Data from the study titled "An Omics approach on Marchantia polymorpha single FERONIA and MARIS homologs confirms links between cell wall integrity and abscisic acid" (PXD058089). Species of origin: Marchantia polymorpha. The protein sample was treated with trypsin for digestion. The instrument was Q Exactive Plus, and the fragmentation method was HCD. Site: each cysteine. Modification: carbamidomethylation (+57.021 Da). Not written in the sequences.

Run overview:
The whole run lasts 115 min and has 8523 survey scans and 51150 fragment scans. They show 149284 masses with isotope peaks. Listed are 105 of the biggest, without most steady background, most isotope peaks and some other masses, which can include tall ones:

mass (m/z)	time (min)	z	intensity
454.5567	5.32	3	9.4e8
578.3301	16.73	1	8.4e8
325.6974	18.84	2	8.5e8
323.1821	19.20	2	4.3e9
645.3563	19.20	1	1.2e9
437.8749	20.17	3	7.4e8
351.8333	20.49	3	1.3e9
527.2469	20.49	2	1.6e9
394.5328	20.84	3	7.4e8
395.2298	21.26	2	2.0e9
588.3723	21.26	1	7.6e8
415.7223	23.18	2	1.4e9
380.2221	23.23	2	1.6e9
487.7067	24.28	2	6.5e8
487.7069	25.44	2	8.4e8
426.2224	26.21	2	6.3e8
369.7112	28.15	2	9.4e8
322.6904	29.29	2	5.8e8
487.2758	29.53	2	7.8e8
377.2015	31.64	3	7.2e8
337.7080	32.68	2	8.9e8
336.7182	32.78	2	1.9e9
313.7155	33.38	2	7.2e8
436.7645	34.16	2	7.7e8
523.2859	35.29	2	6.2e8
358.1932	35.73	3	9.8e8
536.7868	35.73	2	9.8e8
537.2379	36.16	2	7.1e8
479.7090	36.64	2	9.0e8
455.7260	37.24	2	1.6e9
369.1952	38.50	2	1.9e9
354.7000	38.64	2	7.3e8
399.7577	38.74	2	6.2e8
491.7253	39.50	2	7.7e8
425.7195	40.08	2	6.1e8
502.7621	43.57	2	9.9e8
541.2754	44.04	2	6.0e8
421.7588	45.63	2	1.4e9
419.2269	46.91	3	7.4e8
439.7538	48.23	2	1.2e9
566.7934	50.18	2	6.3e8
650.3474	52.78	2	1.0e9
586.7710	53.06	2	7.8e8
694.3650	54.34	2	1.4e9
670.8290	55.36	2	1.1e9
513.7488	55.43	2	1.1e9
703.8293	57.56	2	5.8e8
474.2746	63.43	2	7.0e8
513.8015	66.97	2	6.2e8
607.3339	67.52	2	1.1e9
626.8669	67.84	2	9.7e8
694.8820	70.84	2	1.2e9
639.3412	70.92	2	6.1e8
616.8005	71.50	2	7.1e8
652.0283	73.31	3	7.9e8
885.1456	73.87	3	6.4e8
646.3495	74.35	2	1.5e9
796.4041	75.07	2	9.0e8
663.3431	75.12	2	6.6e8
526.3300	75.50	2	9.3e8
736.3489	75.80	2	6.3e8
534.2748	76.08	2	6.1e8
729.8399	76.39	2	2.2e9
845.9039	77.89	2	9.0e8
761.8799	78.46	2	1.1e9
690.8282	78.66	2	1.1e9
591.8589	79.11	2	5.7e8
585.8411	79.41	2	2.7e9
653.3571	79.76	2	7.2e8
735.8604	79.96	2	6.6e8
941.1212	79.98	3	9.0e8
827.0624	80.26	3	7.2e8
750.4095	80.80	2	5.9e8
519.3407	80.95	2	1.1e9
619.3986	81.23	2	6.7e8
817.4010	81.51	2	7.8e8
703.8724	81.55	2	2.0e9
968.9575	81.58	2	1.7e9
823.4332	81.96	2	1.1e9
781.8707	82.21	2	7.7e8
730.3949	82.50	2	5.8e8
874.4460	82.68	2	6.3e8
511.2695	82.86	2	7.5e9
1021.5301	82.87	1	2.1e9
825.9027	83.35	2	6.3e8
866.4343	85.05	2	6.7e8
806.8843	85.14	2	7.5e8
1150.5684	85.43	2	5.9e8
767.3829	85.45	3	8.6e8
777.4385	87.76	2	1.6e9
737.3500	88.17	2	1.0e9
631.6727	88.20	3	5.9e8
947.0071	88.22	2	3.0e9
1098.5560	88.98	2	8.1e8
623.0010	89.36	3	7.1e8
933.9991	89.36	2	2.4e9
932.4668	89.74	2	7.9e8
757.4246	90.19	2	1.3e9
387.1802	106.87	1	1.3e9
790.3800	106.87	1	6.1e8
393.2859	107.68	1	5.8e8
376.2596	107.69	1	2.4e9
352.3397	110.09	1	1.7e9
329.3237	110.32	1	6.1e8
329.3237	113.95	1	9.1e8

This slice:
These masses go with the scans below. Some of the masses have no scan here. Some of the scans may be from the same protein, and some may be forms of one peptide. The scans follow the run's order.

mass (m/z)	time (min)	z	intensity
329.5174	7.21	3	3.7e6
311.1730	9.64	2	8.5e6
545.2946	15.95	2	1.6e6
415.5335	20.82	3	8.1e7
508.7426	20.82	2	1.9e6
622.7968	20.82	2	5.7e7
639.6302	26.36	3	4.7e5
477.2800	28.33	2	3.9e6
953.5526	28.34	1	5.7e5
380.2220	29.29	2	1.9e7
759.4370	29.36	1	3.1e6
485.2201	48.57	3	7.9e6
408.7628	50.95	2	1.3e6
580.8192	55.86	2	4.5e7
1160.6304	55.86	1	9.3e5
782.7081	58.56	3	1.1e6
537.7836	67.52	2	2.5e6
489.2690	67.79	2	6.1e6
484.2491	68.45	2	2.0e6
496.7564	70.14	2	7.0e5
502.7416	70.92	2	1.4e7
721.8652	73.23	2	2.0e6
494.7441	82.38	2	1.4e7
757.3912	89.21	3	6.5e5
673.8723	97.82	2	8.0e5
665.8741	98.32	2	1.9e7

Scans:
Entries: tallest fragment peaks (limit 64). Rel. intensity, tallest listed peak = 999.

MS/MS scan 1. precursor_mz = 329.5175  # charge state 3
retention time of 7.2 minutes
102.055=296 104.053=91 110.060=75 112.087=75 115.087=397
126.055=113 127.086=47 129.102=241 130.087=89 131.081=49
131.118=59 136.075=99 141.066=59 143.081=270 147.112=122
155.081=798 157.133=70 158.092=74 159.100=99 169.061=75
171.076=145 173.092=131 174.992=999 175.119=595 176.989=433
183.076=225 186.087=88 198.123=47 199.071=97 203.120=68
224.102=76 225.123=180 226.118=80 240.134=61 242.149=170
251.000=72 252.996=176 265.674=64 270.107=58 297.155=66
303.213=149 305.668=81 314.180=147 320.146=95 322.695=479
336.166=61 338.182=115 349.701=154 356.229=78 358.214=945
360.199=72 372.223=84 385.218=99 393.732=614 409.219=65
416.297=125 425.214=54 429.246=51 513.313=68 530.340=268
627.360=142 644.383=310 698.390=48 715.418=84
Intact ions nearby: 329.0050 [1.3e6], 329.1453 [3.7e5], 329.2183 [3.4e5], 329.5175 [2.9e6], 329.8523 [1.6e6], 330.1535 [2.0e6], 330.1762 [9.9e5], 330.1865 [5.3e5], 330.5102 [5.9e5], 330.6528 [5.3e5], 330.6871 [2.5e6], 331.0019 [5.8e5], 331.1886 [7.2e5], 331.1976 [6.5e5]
Labelled peaks: {"102.055": "a1", "112.087": "immonium R-NH3", "115.087": "internal-AA-CO", "143.081": "internal-AA", "158.092": "y1-NH3", "173.092": "a2", "175.119": "y1", "183.076": "b2-H2O", "186.087": "internal-AN", "265.674": "y4++", "303.213": "y2", "314.180": "y5-NH3++", "322.695": "y5++", "349.701": "y6-NH3++", "356.229": "internal-NLK", "358.214": "y6++", "385.218": "y7-NH3++", "393.732": "y7++", "416.297": "y3", "429.246": "y8++", "513.313": "y4-NH3", "530.340": "y4", "627.360": "y5-NH3", "644.383": "y5", "698.390": "y6-NH3", "715.418": "y6"}
Leading candidate: EAAANNLKR, near certain

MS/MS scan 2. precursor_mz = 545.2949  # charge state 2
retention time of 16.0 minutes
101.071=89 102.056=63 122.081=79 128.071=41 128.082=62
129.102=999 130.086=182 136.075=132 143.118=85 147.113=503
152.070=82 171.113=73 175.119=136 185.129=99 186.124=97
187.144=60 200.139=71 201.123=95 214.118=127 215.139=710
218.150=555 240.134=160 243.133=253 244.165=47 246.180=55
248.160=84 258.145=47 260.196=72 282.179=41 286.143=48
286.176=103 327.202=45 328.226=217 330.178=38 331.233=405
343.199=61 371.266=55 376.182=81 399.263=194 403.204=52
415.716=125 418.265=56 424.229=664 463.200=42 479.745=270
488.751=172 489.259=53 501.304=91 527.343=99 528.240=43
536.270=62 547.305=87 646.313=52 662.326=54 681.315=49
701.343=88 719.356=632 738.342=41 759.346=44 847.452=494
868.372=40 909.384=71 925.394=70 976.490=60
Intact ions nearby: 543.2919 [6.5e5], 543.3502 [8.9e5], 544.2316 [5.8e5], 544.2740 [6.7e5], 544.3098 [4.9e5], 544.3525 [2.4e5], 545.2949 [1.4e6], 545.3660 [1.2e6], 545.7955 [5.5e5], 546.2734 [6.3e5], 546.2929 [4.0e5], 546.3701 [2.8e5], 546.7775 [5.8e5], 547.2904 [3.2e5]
Labelled peaks: {"102.056": "immonium E", "129.102": "y1-H2O", "130.086": "y1-NH3", "143.118": "internal-AV-CO", "147.113": "y1", "171.113": "internal-AV", "200.139": "y2-H2O", "201.123": "y2-NH3", "215.139": "a2", "218.150": "y2", "240.134": "internal-EK-H2O", "243.133": "b2", "258.145": "internal-EK", "343.199": "internal-AVTA", "415.716": "y8-NH3++", "418.265": "y4", "424.229": "y8++", "479.745": "y9-H2O++", "488.751": "y9++", "701.343": "y7-H2O", "719.356": "y7", "847.452": "y8", "976.490": "y9"}
Leading candidate: LEKDDAVTAK, very likely

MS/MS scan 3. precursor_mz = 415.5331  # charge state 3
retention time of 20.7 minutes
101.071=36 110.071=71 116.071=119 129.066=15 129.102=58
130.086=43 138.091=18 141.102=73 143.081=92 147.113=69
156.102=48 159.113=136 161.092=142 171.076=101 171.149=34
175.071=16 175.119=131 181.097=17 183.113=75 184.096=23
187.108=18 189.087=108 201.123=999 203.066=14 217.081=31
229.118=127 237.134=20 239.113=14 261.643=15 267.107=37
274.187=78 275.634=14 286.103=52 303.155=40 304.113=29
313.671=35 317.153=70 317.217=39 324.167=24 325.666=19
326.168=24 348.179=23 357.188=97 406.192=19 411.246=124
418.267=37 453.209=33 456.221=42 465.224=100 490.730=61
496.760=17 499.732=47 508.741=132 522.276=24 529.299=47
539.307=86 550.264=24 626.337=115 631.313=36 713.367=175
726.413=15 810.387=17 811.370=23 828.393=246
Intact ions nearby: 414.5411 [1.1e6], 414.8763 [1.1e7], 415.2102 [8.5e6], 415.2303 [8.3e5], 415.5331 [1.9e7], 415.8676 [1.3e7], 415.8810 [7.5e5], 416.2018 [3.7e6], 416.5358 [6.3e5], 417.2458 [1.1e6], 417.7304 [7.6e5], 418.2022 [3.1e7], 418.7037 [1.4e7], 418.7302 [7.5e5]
Labelled peaks: {"101.071": "immonium Q", "110.071": "immonium H", "161.092": "internal-ST-CO", "171.076": "internal-ST-H2O", "175.071": "internal-SS", "175.119": "y1", "189.087": "internal-ST", "201.123": "a2", "203.066": "internal-DS", "217.081": "internal-TD", "229.118": "b2", "237.134": "internal-HV", "261.643": "y4-NH3++", "274.187": "y2", "286.103": "internal-STD-H2O", "304.113": "internal-STD", "313.671": "y5++", "348.179": "y6-H2O++", "357.188": "y6++", "406.192": "y7-NH3++", "411.246": "y3", "456.221": "y8-H2O++", "465.224": "y8++", "499.732": "y9-H2O++", "508.741": "y9++", "522.276": "y4-NH3", "539.307": "y4", "626.337": "y5", "713.367": "y6", "810.387": "y7-H2O", "811.370": "y7-NH3", "828.393": "y7"}
Leading candidate: DLSTDSSQHVR, near certain
Likely co-fragmented peptide: SVHEPM(ox)QTGLK/3 at m/z 414.88, with y1 147.113, b2 187.108, y3 317.217, b3 324.167, y4 418.267, b4 453.209, b5 550.264

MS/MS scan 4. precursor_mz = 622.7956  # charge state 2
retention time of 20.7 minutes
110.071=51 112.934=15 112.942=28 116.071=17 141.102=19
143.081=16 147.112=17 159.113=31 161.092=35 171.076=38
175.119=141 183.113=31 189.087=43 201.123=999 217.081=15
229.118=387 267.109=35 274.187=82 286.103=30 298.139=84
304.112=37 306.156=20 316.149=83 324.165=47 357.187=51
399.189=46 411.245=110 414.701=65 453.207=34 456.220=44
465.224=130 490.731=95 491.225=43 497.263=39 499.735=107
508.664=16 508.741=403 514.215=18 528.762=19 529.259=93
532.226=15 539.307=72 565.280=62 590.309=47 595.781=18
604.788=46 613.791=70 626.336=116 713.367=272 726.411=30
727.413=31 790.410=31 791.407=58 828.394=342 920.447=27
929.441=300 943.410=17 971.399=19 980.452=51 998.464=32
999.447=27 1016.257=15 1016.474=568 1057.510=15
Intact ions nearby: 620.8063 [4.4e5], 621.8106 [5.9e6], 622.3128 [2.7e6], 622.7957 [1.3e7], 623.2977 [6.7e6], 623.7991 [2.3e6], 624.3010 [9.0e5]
The same neutral mass as scan 3, at another charge and at about the same time. The peaks in common include that scan's y3, y4, y5, y6, y6++, y7, y8++ and y9++.
Labelled peaks: {"110.071": "immonium H", "161.092": "internal-ST-CO", "171.076": "internal-ST-H2O", "175.119": "y1", "189.087": "internal-ST", "201.123": "a2", "217.081": "internal-TD", "229.118": "b2", "274.187": "y2", "286.103": "internal-STD-H2O", "298.139": "b3-H2O", "304.112": "internal-STD", "316.149": "b3", "357.187": "y6++", "399.189": "b4-H2O", "411.245": "y3", "414.701": "y7++", "456.220": "y8-H2O++", "465.224": "y8++", "499.735": "y9-H2O++", "508.741": "y9++", "514.215": "b5-H2O", "532.226": "b5", "539.307": "y4", "565.280": "y10++", "613.791": "p-H2O++", "626.336": "y5", "713.367": "y6", "828.394": "y7", "929.441": "y8", "943.410": "a9", "971.399": "b9", "998.464": "y9-H2O", "999.447": "y9-NH3", "1016.474": "y9"}
Leading candidate: DLSTDSSQHVR, near certain

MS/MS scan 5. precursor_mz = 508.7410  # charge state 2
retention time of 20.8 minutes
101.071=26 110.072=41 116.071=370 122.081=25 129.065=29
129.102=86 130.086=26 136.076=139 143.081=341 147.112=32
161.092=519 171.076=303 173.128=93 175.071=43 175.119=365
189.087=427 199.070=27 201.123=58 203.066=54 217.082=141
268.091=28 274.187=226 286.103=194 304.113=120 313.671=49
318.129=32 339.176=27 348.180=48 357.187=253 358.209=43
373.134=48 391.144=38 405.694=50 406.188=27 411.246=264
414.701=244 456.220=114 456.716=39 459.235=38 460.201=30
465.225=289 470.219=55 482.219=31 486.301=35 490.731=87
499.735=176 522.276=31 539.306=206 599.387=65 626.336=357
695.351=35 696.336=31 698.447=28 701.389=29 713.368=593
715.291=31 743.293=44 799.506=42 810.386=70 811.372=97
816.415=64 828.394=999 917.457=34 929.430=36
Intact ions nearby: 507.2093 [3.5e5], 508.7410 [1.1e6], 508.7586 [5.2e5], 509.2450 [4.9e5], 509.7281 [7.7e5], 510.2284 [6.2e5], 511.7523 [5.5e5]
Compared with scan 4, this peptide measures about 228.11 Da lighter. The two peak together, so the shorter may have broken off the longer in the ion source. Recurring here: scan 4's y3, y4, y5, y6, y6++, y7, y7++ and y8++. Shifted by that mass: that scan's b5 to 304.113 (b3 here), b9 to 743.293 (b7 here).
Labelled peaks: {"101.071": "immonium Q", "110.072": "immonium H", "161.092": "a2", "171.076": "b2-H2O", "175.071": "internal-SS", "175.119": "y1", "189.087": "b2", "199.070": "internal-TD-H2O", "203.066": "internal-DS", "217.082": "internal-TD", "274.187": "y2", "286.103": "b3-H2O", "304.113": "b3", "313.671": "y5++", "348.180": "y6-H2O++", "357.187": "y6++", "373.134": "b4-H2O", "391.144": "b4", "405.694": "y7-H2O++", "406.188": "y7-NH3++", "411.246": "y3", "414.701": "y7++", "456.220": "y8-H2O++", "456.716": "y8-NH3++", "465.225": "y8++", "499.735": "p-H2O++", "522.276": "y4-NH3", "539.306": "y4", "626.336": "y5", "695.351": "y6-H2O", "696.336": "y6-NH3", "713.368": "y6", "743.293": "b7", "810.386": "y7-H2O", "811.372": "y7-NH3", "828.394": "y7"}
Leading candidate: STDSSQHVR, near certain

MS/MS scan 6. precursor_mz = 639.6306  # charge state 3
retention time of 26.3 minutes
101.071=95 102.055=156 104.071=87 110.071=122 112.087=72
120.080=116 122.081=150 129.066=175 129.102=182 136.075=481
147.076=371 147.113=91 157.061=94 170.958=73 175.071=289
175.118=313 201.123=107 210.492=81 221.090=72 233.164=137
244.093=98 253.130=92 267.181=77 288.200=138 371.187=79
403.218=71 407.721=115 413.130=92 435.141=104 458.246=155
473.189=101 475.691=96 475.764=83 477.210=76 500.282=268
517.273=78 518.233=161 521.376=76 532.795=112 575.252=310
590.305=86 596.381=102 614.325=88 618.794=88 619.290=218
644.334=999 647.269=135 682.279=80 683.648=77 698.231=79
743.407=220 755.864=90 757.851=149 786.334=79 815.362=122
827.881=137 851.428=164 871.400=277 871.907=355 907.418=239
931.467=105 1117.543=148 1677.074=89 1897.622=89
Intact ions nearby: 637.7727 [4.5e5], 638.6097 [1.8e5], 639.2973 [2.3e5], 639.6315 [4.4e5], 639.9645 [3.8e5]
Labelled peaks: {"101.071": "immonium Q", "102.055": "immonium E", "110.071": "immonium H", "112.087": "immonium R-NH3", "147.076": "a2", "157.061": "b2-H2O", "175.071": "b2", "175.118": "y1", "244.093": "b3-H2O", "500.282": "y4", "618.794": "y12-H2O++", "619.290": "y12-NH3++", "644.334": "y6", "743.407": "y7", "755.864": "y15++", "827.881": "y17++", "1117.543": "y11"}
Leading candidate: SSSGSAQGHDASTVGSPVER picked at isotope +1, very likely

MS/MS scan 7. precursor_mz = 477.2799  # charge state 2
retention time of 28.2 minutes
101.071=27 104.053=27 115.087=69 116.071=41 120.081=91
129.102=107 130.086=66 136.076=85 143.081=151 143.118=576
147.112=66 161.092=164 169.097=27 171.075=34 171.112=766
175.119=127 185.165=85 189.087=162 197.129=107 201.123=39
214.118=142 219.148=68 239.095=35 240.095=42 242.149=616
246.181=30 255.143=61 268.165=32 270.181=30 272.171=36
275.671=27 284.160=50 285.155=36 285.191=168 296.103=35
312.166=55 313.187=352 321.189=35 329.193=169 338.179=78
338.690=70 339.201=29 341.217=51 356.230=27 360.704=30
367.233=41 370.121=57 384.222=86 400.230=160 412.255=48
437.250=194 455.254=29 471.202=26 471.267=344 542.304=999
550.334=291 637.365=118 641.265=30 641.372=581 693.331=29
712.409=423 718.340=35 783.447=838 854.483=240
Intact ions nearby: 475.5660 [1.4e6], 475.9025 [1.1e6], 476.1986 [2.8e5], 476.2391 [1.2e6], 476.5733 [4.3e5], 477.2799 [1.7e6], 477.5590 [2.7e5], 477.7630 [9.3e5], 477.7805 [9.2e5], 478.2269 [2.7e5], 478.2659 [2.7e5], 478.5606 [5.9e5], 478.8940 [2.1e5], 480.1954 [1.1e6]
Labelled peaks: {"115.087": "internal-AA-CO", "143.081": "internal-AA", "143.118": "a2", "171.112": "b2", "175.119": "y1", "214.118": "internal-AAA", "242.149": "b3", "255.143": "y2-NH3", "272.171": "y2", "285.191": "a4", "312.166": "y3-NH3", "313.187": "b4", "321.189": "y7++", "329.193": "y3", "400.230": "y4", "412.255": "b5", "471.267": "y5", "542.304": "y6", "641.372": "y7", "712.409": "y8", "783.447": "y9", "854.483": "y10"}
Leading candidate: VAAAVAAAGPR, near certain

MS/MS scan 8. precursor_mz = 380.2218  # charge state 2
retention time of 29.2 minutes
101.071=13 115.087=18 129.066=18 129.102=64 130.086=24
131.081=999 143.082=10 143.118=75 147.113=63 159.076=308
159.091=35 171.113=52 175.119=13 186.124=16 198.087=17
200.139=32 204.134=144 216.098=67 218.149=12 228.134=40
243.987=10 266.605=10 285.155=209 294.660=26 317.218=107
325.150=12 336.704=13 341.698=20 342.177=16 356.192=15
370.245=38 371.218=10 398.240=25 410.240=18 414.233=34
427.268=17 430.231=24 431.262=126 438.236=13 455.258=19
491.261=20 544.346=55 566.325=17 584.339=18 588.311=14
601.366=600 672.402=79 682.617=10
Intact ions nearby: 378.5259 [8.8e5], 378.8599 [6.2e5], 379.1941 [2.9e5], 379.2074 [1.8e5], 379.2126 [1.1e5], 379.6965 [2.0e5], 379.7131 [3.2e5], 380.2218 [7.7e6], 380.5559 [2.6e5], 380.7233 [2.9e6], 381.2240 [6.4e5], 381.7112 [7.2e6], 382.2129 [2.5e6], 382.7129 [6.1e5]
Labelled peaks: {"101.071": "internal-AG-CO", "129.066": "internal-AG", "129.102": "y1-H2O", "130.086": "y1-NH3", "131.081": "a2", "143.118": "internal-GL-CO", "147.113": "y1", "159.076": "b2", "171.113": "internal-GL", "186.124": "y2-H2O", "198.087": "b3-H2O", "200.139": "internal-LN-CO", "204.134": "y2", "216.098": "b3", "228.134": "internal-LN", "285.155": "internal-GLN", "317.218": "y3", "336.704": "y7++", "356.192": "internal-AGLN", "371.218": "p-H2O++", "398.240": "internal-GLNL", "414.233": "y4-NH3", "431.262": "y4", "544.346": "y5", "584.339": "y6-NH3", "601.366": "y6", "672.402": "y7"}
Leading candidate: SAGLNLGK, near certain

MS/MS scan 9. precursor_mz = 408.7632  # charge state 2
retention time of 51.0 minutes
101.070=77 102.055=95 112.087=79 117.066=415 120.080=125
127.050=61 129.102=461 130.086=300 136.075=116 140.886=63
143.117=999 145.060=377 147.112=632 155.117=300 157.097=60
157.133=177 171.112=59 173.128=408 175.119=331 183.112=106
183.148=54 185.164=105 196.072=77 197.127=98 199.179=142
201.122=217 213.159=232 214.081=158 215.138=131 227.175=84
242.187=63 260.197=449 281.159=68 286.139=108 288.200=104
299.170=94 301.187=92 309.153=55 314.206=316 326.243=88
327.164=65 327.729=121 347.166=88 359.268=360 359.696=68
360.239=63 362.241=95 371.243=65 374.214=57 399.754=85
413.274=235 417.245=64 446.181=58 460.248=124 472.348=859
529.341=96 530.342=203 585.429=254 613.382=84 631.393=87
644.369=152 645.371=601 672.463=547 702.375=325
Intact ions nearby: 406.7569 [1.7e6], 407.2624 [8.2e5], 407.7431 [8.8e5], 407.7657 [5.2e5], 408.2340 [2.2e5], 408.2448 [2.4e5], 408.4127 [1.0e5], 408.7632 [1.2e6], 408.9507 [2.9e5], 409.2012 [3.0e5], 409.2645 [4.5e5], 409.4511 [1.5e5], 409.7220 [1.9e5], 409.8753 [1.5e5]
Labelled peaks: {"117.066": "a2", "127.050": "b2-H2O", "129.102": "y1-H2O", "130.086": "y1-NH3", "145.060": "b2", "147.112": "y1", "214.081": "b3-H2O", "242.187": "y2-H2O", "260.197": "y2", "314.206": "internal-SII", "326.243": "internal-IIV", "327.164": "b4-H2O", "327.729": "y6-H2O++", "359.268": "y3", "371.243": "y7-H2O++", "399.754": "p-H2O++", "413.274": "internal-SIIV", "472.348": "y4", "585.429": "y5", "672.463": "y6"}
Leading candidate: GSSIIVIK, near certain

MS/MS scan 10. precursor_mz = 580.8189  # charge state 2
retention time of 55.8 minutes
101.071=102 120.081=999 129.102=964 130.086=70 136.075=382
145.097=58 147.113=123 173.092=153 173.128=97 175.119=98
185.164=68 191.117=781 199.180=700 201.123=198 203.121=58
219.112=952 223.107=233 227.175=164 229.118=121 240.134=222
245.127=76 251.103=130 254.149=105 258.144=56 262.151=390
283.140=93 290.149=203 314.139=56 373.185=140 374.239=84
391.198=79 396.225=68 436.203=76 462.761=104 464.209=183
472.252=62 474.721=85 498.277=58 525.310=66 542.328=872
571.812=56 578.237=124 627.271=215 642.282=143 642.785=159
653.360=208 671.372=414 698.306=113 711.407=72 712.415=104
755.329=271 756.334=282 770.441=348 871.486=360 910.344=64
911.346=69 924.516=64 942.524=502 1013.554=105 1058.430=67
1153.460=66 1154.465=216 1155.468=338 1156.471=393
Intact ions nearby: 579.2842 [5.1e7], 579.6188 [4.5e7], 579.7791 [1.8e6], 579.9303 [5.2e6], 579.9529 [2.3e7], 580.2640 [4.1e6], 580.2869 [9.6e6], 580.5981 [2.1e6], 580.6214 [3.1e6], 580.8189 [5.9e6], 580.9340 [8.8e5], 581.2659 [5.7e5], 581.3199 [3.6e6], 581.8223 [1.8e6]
Labelled peaks: {"120.081": "immonium F", "129.102": "y1-H2O", "130.086": "y1-NH3", "145.097": "internal-AT-CO", "147.113": "y1", "173.092": "internal-AT", "173.128": "internal-TV-CO", "191.117": "a2", "201.123": "internal-TV", "219.112": "b2", "229.118": "internal-VE", "283.140": "internal-PAN", "290.149": "b3", "373.185": "b4-H2O", "374.239": "y3", "391.198": "b4", "396.225": "internal-PANL", "462.761": "y9-H2O++", "472.252": "b5-H2O", "498.277": "y10-H2O++", "542.328": "y5", "571.812": "p-H2O++", "653.360": "y6-H2O", "671.372": "y6", "770.441": "y7", "871.486": "y8", "924.516": "y9-H2O", "942.524": "y9", "1013.554": "y10"}
Leading candidate: FAATVEPANLK, near certain

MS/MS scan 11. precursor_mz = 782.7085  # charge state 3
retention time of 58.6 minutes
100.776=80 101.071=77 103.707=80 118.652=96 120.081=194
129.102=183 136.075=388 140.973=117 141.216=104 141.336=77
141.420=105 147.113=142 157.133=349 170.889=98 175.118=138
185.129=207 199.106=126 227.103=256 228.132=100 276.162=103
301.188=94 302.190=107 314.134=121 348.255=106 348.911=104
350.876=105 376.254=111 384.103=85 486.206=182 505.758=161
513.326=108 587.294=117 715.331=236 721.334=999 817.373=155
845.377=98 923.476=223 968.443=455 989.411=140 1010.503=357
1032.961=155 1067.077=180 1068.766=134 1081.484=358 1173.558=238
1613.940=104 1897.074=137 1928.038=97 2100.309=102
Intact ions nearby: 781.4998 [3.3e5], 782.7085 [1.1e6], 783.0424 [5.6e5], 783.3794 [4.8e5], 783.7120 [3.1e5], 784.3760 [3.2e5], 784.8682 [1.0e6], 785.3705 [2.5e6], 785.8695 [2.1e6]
Labelled peaks: {"101.071": "immonium Q", "120.081": "immonium F", "129.102": "y1-H2O", "136.075": "immonium Y", "147.113": "y1", "157.133": "a2", "185.129": "b2", "199.106": "internal-PE-CO", "227.103": "internal-PE", "314.134": "internal-PES", "376.254": "y3", "505.758": "y9++", "587.294": "y10++", "721.334": "y21+++", "817.373": "y16++", "923.476": "y8", "968.443": "y19++", "1010.503": "y9", "1032.961": "y20++", "1081.484": "y21++", "1173.558": "b13"}
Leading candidate: IAPESSQSASGSAYSGFDEVTKK, very likely

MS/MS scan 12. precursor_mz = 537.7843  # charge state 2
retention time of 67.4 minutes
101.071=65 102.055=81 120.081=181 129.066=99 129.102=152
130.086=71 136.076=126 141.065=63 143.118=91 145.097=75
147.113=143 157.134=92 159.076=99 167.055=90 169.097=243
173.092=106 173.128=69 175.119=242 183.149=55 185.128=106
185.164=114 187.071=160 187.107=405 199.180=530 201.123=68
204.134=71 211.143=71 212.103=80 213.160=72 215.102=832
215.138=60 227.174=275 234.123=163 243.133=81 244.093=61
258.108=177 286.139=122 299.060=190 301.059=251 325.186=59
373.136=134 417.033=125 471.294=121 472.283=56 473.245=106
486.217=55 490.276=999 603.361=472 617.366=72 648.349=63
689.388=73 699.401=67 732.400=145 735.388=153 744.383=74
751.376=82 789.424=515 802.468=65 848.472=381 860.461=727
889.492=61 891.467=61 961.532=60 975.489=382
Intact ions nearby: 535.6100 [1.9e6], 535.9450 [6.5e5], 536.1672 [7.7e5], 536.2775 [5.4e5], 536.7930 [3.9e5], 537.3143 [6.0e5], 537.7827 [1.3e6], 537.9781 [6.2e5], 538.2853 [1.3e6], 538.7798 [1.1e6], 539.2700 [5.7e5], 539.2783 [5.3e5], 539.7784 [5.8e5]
Labelled peaks: {"101.071": "internal-AG-CO", "102.055": "immonium E", "120.081": "immonium F", "129.066": "internal-AG", "159.076": "internal-DA-CO", "169.097": "internal-PA", "175.119": "y1", "183.149": "internal-LP-CO", "187.071": "internal-DA", "187.107": "a2", "211.143": "internal-LP", "215.102": "b2", "215.138": "internal-EL-CO", "243.133": "internal-EL", "244.093": "internal-DAG", "258.108": "internal-AGE", "286.139": "b3", "373.136": "internal-DAGE", "473.245": "y4-NH3", "490.276": "y4", "603.361": "y5", "732.400": "y6", "789.424": "y7", "860.461": "y8", "975.489": "y9"}
Leading candidate: VDAGELPAFR, near certain

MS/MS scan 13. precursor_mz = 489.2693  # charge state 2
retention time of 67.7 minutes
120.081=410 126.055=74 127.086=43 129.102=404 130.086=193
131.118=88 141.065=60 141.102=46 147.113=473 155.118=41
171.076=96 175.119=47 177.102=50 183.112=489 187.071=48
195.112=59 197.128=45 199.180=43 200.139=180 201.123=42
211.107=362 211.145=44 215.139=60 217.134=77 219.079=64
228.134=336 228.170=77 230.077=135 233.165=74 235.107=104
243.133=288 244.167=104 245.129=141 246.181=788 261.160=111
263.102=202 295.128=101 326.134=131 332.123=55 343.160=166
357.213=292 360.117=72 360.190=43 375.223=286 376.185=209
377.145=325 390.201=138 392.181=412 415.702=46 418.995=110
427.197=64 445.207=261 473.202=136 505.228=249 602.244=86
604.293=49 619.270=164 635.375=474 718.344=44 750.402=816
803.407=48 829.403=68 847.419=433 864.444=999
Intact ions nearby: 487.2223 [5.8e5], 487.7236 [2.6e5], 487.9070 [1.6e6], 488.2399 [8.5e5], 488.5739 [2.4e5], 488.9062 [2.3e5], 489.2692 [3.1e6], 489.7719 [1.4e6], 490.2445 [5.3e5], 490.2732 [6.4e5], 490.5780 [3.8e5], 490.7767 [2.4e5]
Labelled peaks: {"120.081": "immonium F", "129.102": "y1-H2O", "130.086": "y1-NH3", "147.113": "y1", "200.139": "a2", "211.107": "b2-NH3", "215.139": "internal-LE-CO", "228.134": "b2", "228.170": "y2-H2O", "230.077": "internal-ND", "233.165": "internal-FL-CO", "235.107": "internal-DF-CO", "243.133": "internal-LE", "246.181": "y2", "261.160": "internal-FL", "263.102": "internal-DF", "326.134": "b3-NH3", "343.160": "b3", "357.213": "y3-H2O", "375.223": "y3", "376.185": "internal-DFL", "377.145": "internal-NDF", "390.201": "internal-FLE", "473.202": "b4-NH3", "505.228": "internal-DFLE", "635.375": "y5", "750.402": "y6", "847.419": "y7-NH3", "864.444": "y7"}
Leading candidate: LNDFLEVK, near certain

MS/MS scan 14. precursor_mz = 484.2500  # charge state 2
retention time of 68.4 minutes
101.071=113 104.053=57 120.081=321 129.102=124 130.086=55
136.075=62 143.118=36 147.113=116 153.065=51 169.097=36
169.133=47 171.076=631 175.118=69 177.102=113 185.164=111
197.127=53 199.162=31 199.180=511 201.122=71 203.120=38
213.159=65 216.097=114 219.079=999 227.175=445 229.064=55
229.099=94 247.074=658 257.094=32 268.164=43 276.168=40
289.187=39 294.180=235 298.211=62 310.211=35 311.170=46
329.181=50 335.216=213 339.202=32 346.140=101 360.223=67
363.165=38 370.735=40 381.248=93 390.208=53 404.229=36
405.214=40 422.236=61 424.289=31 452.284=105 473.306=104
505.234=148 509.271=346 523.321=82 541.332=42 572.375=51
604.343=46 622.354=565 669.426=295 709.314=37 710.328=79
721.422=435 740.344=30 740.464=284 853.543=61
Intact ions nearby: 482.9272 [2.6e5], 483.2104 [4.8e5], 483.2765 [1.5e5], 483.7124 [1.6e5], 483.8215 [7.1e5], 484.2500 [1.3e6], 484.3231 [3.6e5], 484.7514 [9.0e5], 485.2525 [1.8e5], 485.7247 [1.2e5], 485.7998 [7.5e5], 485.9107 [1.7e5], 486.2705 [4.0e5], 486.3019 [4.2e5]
Labelled peaks: {"101.071": "immonium Q", "104.053": "immonium M", "120.081": "immonium F", "129.102": "y1-H2O", "130.086": "y1-NH3", "147.113": "y1", "185.164": "internal-VL-CO", "201.122": "internal-LS", "213.159": "internal-VL", "216.097": "internal-SQ", "219.079": "a2", "229.064": "b2-H2O", "247.074": "b2", "276.168": "y2-H2O", "294.180": "y2", "311.170": "internal-LSQ-H2O", "329.181": "internal-LSQ", "346.140": "b3", "363.165": "internal-SQF", "404.229": "y3-H2O", "405.214": "y3-NH3", "422.236": "y3", "509.271": "y4", "604.343": "y5-H2O", "622.354": "y5", "721.422": "y6"}
Leading candidate: DMVLSQFK, near certain

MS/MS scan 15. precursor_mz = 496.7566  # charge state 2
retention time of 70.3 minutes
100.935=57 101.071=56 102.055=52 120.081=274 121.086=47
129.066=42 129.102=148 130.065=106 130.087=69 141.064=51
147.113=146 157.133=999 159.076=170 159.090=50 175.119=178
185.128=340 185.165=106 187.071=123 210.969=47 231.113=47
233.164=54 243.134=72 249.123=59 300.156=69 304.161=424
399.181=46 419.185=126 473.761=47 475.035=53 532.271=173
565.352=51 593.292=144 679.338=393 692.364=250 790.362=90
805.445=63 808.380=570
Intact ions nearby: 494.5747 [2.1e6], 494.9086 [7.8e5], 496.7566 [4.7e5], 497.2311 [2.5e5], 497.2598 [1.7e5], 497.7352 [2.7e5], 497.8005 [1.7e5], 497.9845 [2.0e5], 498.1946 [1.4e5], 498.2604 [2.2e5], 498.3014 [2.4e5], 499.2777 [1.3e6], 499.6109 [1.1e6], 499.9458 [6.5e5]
Labelled peaks: {"102.055": "immonium E", "120.081": "immonium F", "121.086": "immonium F iso1", "157.133": "a2", "175.119": "y1", "185.128": "b2", "243.134": "internal-LE", "304.161": "y2", "419.185": "y3", "532.271": "y4", "679.338": "y5", "808.380": "y6"}
Leading candidate: ALEFLDER, near certain

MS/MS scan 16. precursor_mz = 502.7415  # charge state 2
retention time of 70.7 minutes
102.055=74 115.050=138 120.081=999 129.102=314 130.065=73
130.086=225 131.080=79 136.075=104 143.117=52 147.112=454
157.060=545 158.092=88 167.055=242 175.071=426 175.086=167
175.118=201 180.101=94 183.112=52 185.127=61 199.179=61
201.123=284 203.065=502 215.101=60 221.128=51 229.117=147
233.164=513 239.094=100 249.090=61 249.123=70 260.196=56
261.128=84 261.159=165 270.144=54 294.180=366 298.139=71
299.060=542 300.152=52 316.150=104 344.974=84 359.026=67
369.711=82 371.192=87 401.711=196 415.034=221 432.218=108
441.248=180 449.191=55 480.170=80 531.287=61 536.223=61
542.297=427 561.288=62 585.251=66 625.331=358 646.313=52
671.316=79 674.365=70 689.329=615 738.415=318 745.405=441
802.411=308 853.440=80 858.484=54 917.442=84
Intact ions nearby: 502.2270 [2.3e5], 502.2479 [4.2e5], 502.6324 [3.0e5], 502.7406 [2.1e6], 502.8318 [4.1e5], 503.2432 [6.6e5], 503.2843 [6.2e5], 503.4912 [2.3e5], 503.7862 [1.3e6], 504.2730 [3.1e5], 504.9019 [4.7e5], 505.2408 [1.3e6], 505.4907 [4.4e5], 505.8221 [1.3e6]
Labelled peaks: {"120.081": "immonium F", "129.102": "y1-H2O", "130.086": "y1-NH3", "147.112": "y1", "175.071": "a2", "201.123": "internal-DI-CO", "203.065": "b2", "221.128": "internal-TF-CO", "229.117": "internal-DI", "249.090": "internal-M(ox)T", "249.123": "internal-TF", "261.128": "internal-IM(ox)", "294.180": "y2", "298.139": "b3-H2O", "316.150": "b3", "369.711": "y6-CH4SO++", "401.711": "y6++", "441.248": "y3", "542.297": "y4", "625.331": "y5-CH4SO", "671.316": "y5-H2O", "689.329": "y5", "738.415": "y6-CH4SO", "802.411": "y6", "853.440": "y7-CH4SO", "917.442": "y7"}
Leading candidate: SDIM(ox)TFFK, near certain

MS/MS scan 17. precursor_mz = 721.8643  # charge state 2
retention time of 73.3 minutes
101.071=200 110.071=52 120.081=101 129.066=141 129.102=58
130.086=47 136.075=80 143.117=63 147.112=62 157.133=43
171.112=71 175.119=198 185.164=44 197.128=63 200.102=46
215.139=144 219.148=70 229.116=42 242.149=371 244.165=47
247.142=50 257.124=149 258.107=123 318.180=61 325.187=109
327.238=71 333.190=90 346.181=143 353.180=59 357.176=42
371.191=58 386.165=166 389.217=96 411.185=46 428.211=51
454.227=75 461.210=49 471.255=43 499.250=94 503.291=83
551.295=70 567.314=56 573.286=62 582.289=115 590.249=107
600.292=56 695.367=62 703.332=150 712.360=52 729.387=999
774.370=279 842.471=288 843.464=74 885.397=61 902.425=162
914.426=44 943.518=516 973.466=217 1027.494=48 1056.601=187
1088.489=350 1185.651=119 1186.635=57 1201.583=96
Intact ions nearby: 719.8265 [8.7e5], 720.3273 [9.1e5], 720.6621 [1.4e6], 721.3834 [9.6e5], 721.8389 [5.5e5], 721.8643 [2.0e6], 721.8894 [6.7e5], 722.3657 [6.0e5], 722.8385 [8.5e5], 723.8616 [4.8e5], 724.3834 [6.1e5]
Labelled peaks: {"101.071": "a2", "129.066": "b2", "175.119": "y1", "242.149": "b3", "346.181": "y3", "428.211": "internal-LDAQ", "461.210": "y4", "590.249": "y5", "703.332": "y6", "774.370": "y7", "885.397": "y8-NH3", "902.425": "y8", "973.466": "y9", "1088.489": "y10", "1201.583": "y11"}
Leading candidate: AGLLDAQALEDGNR, near certain
Likely co-fragmented peptide: GAQELTLPEGASLR/2 at m/z 721.38, with b3 257.124, b4 386.165, b5 499.250, y5 503.291, b6 600.292, y7 729.387, y8 842.471, y9 943.518, y10 1056.601

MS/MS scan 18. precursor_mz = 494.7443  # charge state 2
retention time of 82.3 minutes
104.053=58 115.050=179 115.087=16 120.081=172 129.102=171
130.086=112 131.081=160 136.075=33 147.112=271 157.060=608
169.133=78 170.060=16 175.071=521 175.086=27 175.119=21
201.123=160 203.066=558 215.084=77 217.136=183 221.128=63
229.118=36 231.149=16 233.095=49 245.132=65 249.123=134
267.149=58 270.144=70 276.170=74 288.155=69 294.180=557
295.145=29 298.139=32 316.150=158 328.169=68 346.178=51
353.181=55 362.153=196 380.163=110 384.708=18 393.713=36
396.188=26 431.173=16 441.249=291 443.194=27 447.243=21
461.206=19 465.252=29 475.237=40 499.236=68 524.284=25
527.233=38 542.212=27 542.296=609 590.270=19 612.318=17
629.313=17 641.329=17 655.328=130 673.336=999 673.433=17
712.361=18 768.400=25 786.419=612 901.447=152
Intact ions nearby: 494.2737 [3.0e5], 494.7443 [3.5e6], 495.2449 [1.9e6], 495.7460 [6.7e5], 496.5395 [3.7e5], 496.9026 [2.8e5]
Relative to scan 16, this peptide measures about 15.99 Da lighter. Shared peaks include scan 16's b2, b3, y1, y2, y3 and y4. Shifted by that mass, divided by the ion's charge: scan 16's y5 to 673.336, y6 to 786.419, y6++ to 393.713, y7 to 901.447.
Labelled peaks: {"104.053": "immonium M", "120.081": "immonium F", "129.102": "y1-H2O", "130.086": "y1-NH3", "147.112": "y1", "175.071": "a2", "201.123": "internal-DI-CO", "203.066": "b2", "215.084": "internal-MT-H2O", "217.136": "internal-IM-CO", "221.128": "internal-TF-CO", "229.118": "internal-DI", "233.095": "internal-MT", "245.132": "internal-IM", "249.123": "internal-TF", "267.149": "internal-FF-CO", "276.170": "y2-H2O", "288.155": "a3", "294.180": "y2", "295.145": "internal-FF", "298.139": "b3-H2O", "316.150": "b3", "328.169": "y5-H2O++", "346.178": "internal-IMT", "362.153": "internal-MTF-H2O", "380.163": "internal-MTF", "384.708": "y6-H2O++", "393.713": "y6++", "396.188": "internal-TFF", "441.249": "y3", "461.206": "internal-DIMT", "524.284": "y4-H2O", "527.233": "internal-MTFF", "542.296": "y4", "655.328": "y5-H2O", "673.336": "y5", "786.419": "y6", "901.447": "y7"}
Leading candidate: SDIMTFFK, near certain

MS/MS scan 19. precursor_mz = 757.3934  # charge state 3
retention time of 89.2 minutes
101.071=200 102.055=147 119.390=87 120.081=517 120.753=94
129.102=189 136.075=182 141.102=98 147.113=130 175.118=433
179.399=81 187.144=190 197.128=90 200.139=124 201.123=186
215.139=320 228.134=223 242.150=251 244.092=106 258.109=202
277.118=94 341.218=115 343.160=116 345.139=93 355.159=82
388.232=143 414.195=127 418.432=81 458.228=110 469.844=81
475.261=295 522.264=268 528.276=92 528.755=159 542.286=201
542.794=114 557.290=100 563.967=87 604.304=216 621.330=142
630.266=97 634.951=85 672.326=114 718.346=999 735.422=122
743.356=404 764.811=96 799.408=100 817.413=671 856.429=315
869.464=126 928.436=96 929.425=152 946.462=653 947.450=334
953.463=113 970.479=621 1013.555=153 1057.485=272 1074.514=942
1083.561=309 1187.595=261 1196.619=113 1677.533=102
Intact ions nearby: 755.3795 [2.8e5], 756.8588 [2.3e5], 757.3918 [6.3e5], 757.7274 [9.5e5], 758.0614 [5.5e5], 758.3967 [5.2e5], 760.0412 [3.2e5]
Labelled peaks: {"101.071": "immonium Q", "102.055": "immonium E", "175.118": "y1", "187.144": "a2", "197.128": "b2-H2O", "200.139": "internal-QV-CO", "215.139": "b2", "228.134": "internal-QV", "242.150": "internal-LQ", "244.092": "internal-DQ", "258.109": "internal-QE", "341.218": "internal-INL", "343.160": "internal-DQV", "345.139": "internal-TDQ", "388.232": "y3", "414.195": "internal-QVDA", "458.228": "b4", "475.261": "y4", "528.755": "y9-H2O++", "557.290": "b5", "604.304": "y5", "672.326": "b6", "718.346": "y6", "743.356": "b7", "799.408": "y7-H2O", "817.413": "y7", "856.429": "b8", "928.436": "y8-H2O", "929.425": "y8-NH3", "946.462": "y8", "953.463": "b9-NH3", "970.479": "b9", "1057.485": "y9-NH3", "1074.514": "y9", "1083.561": "b10", "1187.595": "y10"}
Leading candidate: ITDQVDAINLLQEVNESNVR, near certain

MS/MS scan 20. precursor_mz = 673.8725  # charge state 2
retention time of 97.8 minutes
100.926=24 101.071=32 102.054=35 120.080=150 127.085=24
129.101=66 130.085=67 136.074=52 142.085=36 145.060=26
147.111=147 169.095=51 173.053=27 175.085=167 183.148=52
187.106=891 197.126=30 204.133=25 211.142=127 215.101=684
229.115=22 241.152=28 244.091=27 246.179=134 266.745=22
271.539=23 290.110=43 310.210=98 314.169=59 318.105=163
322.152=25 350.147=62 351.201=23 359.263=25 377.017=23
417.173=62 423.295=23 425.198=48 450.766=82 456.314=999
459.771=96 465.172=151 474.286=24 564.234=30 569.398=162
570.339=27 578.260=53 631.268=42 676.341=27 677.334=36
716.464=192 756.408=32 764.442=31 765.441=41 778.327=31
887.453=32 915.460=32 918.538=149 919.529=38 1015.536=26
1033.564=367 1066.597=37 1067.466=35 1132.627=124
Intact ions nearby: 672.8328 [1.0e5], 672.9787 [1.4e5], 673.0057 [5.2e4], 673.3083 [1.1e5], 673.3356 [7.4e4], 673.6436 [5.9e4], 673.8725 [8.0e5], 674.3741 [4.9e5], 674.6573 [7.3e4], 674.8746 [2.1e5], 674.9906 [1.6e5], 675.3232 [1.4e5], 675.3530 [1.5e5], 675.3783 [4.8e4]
Labelled peaks: {"120.080": "immonium F", "129.101": "y1-H2O", "130.085": "y1-NH3", "147.111": "y1", "183.148": "internal-IP-CO", "187.106": "a2", "211.142": "internal-IP", "215.101": "b2", "246.179": "y2", "290.110": "internal-DW(ox)-CO", "310.210": "internal-PLV", "314.169": "b3", "318.105": "internal-DW(ox)", "322.152": "internal-W(ox)F-CO", "350.147": "internal-W(ox)F", "359.263": "y3", "417.173": "internal-VDW(ox)", "423.295": "internal-IPLV", "456.314": "y4", "459.771": "y7++", "465.172": "internal-DW(ox)F", "569.398": "y5", "578.260": "internal-DW(ox)FI", "631.268": "b5", "716.464": "y6", "778.327": "b6", "918.538": "y7", "1033.564": "y8", "1132.627": "y9"}
Leading candidate: DVVDW(ox)FIPLVK, very likely

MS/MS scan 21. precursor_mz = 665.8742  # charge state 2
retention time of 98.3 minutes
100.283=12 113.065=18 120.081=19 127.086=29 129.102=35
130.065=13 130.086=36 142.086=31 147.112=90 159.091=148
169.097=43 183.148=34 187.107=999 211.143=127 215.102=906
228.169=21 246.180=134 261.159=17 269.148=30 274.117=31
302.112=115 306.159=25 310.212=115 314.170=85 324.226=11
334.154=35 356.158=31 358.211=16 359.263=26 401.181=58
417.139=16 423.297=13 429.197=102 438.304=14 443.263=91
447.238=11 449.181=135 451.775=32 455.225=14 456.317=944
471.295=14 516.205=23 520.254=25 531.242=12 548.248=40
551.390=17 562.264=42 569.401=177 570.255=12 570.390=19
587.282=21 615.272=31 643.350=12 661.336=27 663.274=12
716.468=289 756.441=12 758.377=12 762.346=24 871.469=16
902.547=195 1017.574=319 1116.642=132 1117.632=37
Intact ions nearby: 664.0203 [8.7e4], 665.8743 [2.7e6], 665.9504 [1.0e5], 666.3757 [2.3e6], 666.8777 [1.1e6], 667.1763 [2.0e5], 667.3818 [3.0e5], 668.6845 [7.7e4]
Relative to scan 20, the neutral mass is about 16.00 Da lighter. Shared peaks include that scan's b2, b3, y1, y2, y3, y4, y5 and y6. Moved by the same mass, divided by the ion's charge: that scan's b5 to 615.272, b6 to 762.346, y7 to 902.547, y7++ to 451.775, y8 to 1017.574.
Labelled peaks: {"120.081": "immonium F", "129.102": "y1-H2O", "130.086": "y1-NH3", "147.112": "y1", "159.091": "immonium W", "183.148": "internal-IP-CO", "187.107": "a2", "211.143": "internal-IP", "215.102": "b2", "228.169": "y2-H2O", "246.180": "y2", "261.159": "internal-FI", "274.117": "internal-DW-CO", "302.112": "internal-DW", "306.159": "internal-WF-CO", "310.212": "internal-PLV", "314.170": "b3", "324.226": "internal-IPL", "334.154": "internal-WF", "358.211": "internal-FIP", "359.263": "y3", "401.181": "internal-VDW", "423.297": "internal-IPLV", "429.197": "b4", "438.304": "y4-H2O", "443.263": "y7-NH3++", "447.238": "internal-WFI", "449.181": "internal-DWF", "451.775": "y7++", "456.317": "y4", "471.295": "internal-FIPL", "548.248": "internal-VDWF", "562.264": "internal-DWFI", "569.401": "y5", "587.282": "a5", "615.272": "b5", "716.468": "y6", "762.346": "b6", "902.547": "y7", "1017.574": "y8", "1116.642": "y9"}
Leading candidate: DVVDWFIPLVK, near certain

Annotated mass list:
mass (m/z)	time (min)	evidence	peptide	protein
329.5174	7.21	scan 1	EAAANNLKR	Phosphatase PP2A regulatory subunit A/Splicing factor 3B subunit 1-like HEAT repeat domain-containing protein (A0A176WKD2)
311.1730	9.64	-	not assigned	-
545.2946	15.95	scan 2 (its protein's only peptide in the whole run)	LEKDDAVTAK	Uncharacterized protein (A0A176VHW2) (rests on one peptide)
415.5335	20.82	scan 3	DLSTDSSQHVR	Phosphatase PP2A regulatory subunit A/Splicing factor 3B subunit 1-like HEAT repeat domain-containing protein (A0A176WKD2)
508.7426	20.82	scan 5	STDSSQHVR	Phosphatase PP2A regulatory subunit A/Splicing factor 3B subunit 1-like HEAT repeat domain-containing protein (A0A176WKD2)
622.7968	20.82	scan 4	DLSTDSSQHVR	Phosphatase PP2A regulatory subunit A/Splicing factor 3B subunit 1-like HEAT repeat domain-containing protein (A0A176WKD2)
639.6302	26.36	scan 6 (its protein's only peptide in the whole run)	SSSGSAQGHDASTVGSPVER picked at isotope +1	non-specific serine/threonine protein kinase (A0A176VI23) (rests on one peptide)
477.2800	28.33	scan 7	VAAAVAAAGPR	RNA helicase (A0A176W8N1)
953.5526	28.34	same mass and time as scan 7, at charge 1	VAAAVAAAGPR	RNA helicase (A0A176W8N1)
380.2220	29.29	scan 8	SAGLNLGK	Phosphatase PP2A regulatory subunit A/Splicing factor 3B subunit 1-like HEAT repeat domain-containing protein (A0A176WKD2)
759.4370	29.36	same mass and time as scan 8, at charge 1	SAGLNLGK	Phosphatase PP2A regulatory subunit A/Splicing factor 3B subunit 1-like HEAT repeat domain-containing protein (A0A176WKD2)
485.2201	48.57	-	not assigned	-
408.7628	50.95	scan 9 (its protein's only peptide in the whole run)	GSSIIVIK	TLDc domain-containing protein (A0AAF6AUB4) (rests on one peptide)
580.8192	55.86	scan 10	FAATVEPANLK	Phosphatase PP2A regulatory subunit A/Splicing factor 3B subunit 1-like HEAT repeat domain-containing protein (A0A176WKD2)
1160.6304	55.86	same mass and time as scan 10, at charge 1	FAATVEPANLK	Phosphatase PP2A regulatory subunit A/Splicing factor 3B subunit 1-like HEAT repeat domain-containing protein (A0A176WKD2)
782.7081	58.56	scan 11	IAPESSQSASGSAYSGFDEVTKK	Origin recognition complex subunit 1 (A0A176WKH3)
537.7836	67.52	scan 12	VDAGELPAFR	Origin recognition complex subunit 1 (A0A176WKH3)
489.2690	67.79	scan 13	LNDFLEVK	RNA helicase (A0A176W8N1)
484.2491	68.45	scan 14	DMVLSQFK	RNA helicase (A0A176W8N1)
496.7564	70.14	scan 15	ALEFLDER	Origin recognition complex subunit 1 (A0A176WKH3)
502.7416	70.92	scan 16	SDIM(ox)TFFK	Phosphatase PP2A regulatory subunit A/Splicing factor 3B subunit 1-like HEAT repeat domain-containing protein (A0A176WKD2)
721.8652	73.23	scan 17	AGLLDAQALEDGNR	Late embryogenesis abundant protein LEA-2 subgroup domain-containing protein (A0A176W7G9)
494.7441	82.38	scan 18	SDIMTFFK	Phosphatase PP2A regulatory subunit A/Splicing factor 3B subunit 1-like HEAT repeat domain-containing protein (A0A176WKD2)
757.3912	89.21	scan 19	ITDQVDAINLLQEVNESNVR	Late embryogenesis abundant protein LEA-2 subgroup domain-containing protein (A0A176W7G9)
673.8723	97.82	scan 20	DVVDW(ox)FIPLVK	Phosphatase PP2A regulatory subunit A/Splicing factor 3B subunit 1-like HEAT repeat domain-containing protein (A0A176WKD2)
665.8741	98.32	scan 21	DVVDWFIPLVK	Phosphatase PP2A regulatory subunit A/Splicing factor 3B subunit 1-like HEAT repeat domain-containing protein (A0A176WKD2)

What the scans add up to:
- Scans 1, 3, 4, 5, 8, 10, 16, 18, 20 and 21: 7 peptides of Phosphatase PP2A regulatory subunit A/Splicing factor 3B subunit 1-like HEAT repeat domain-containing protein (AXG93_4019s1070, A0A176WKD2). These scans cover residues 119-129, 279-305, 423-433 and 551-559 of its 683 residues.
- Scans 7, 13 and 14: 3 peptides of RNA helicase (AXG93_4548s1280, A0A176W8N1). These scans cover residues 2-12, 404-411 and 555-562 of its 832 residues.
- Scans 11, 12 and 15: 3 peptides of Origin recognition complex subunit 1 (AXG93_4689s1570, A0A176WKH3). These scans cover residues 544-566, 984-993 and 1026-1033 of its 1343 residues.
- Scans 17 and 19: 2 peptides of Late embryogenesis abundant protein LEA-2 subgroup domain-containing protein (AXG93_312s1020, A0A176W7G9). These scans cover residues 193-206 and 388-407 of its 458 residues.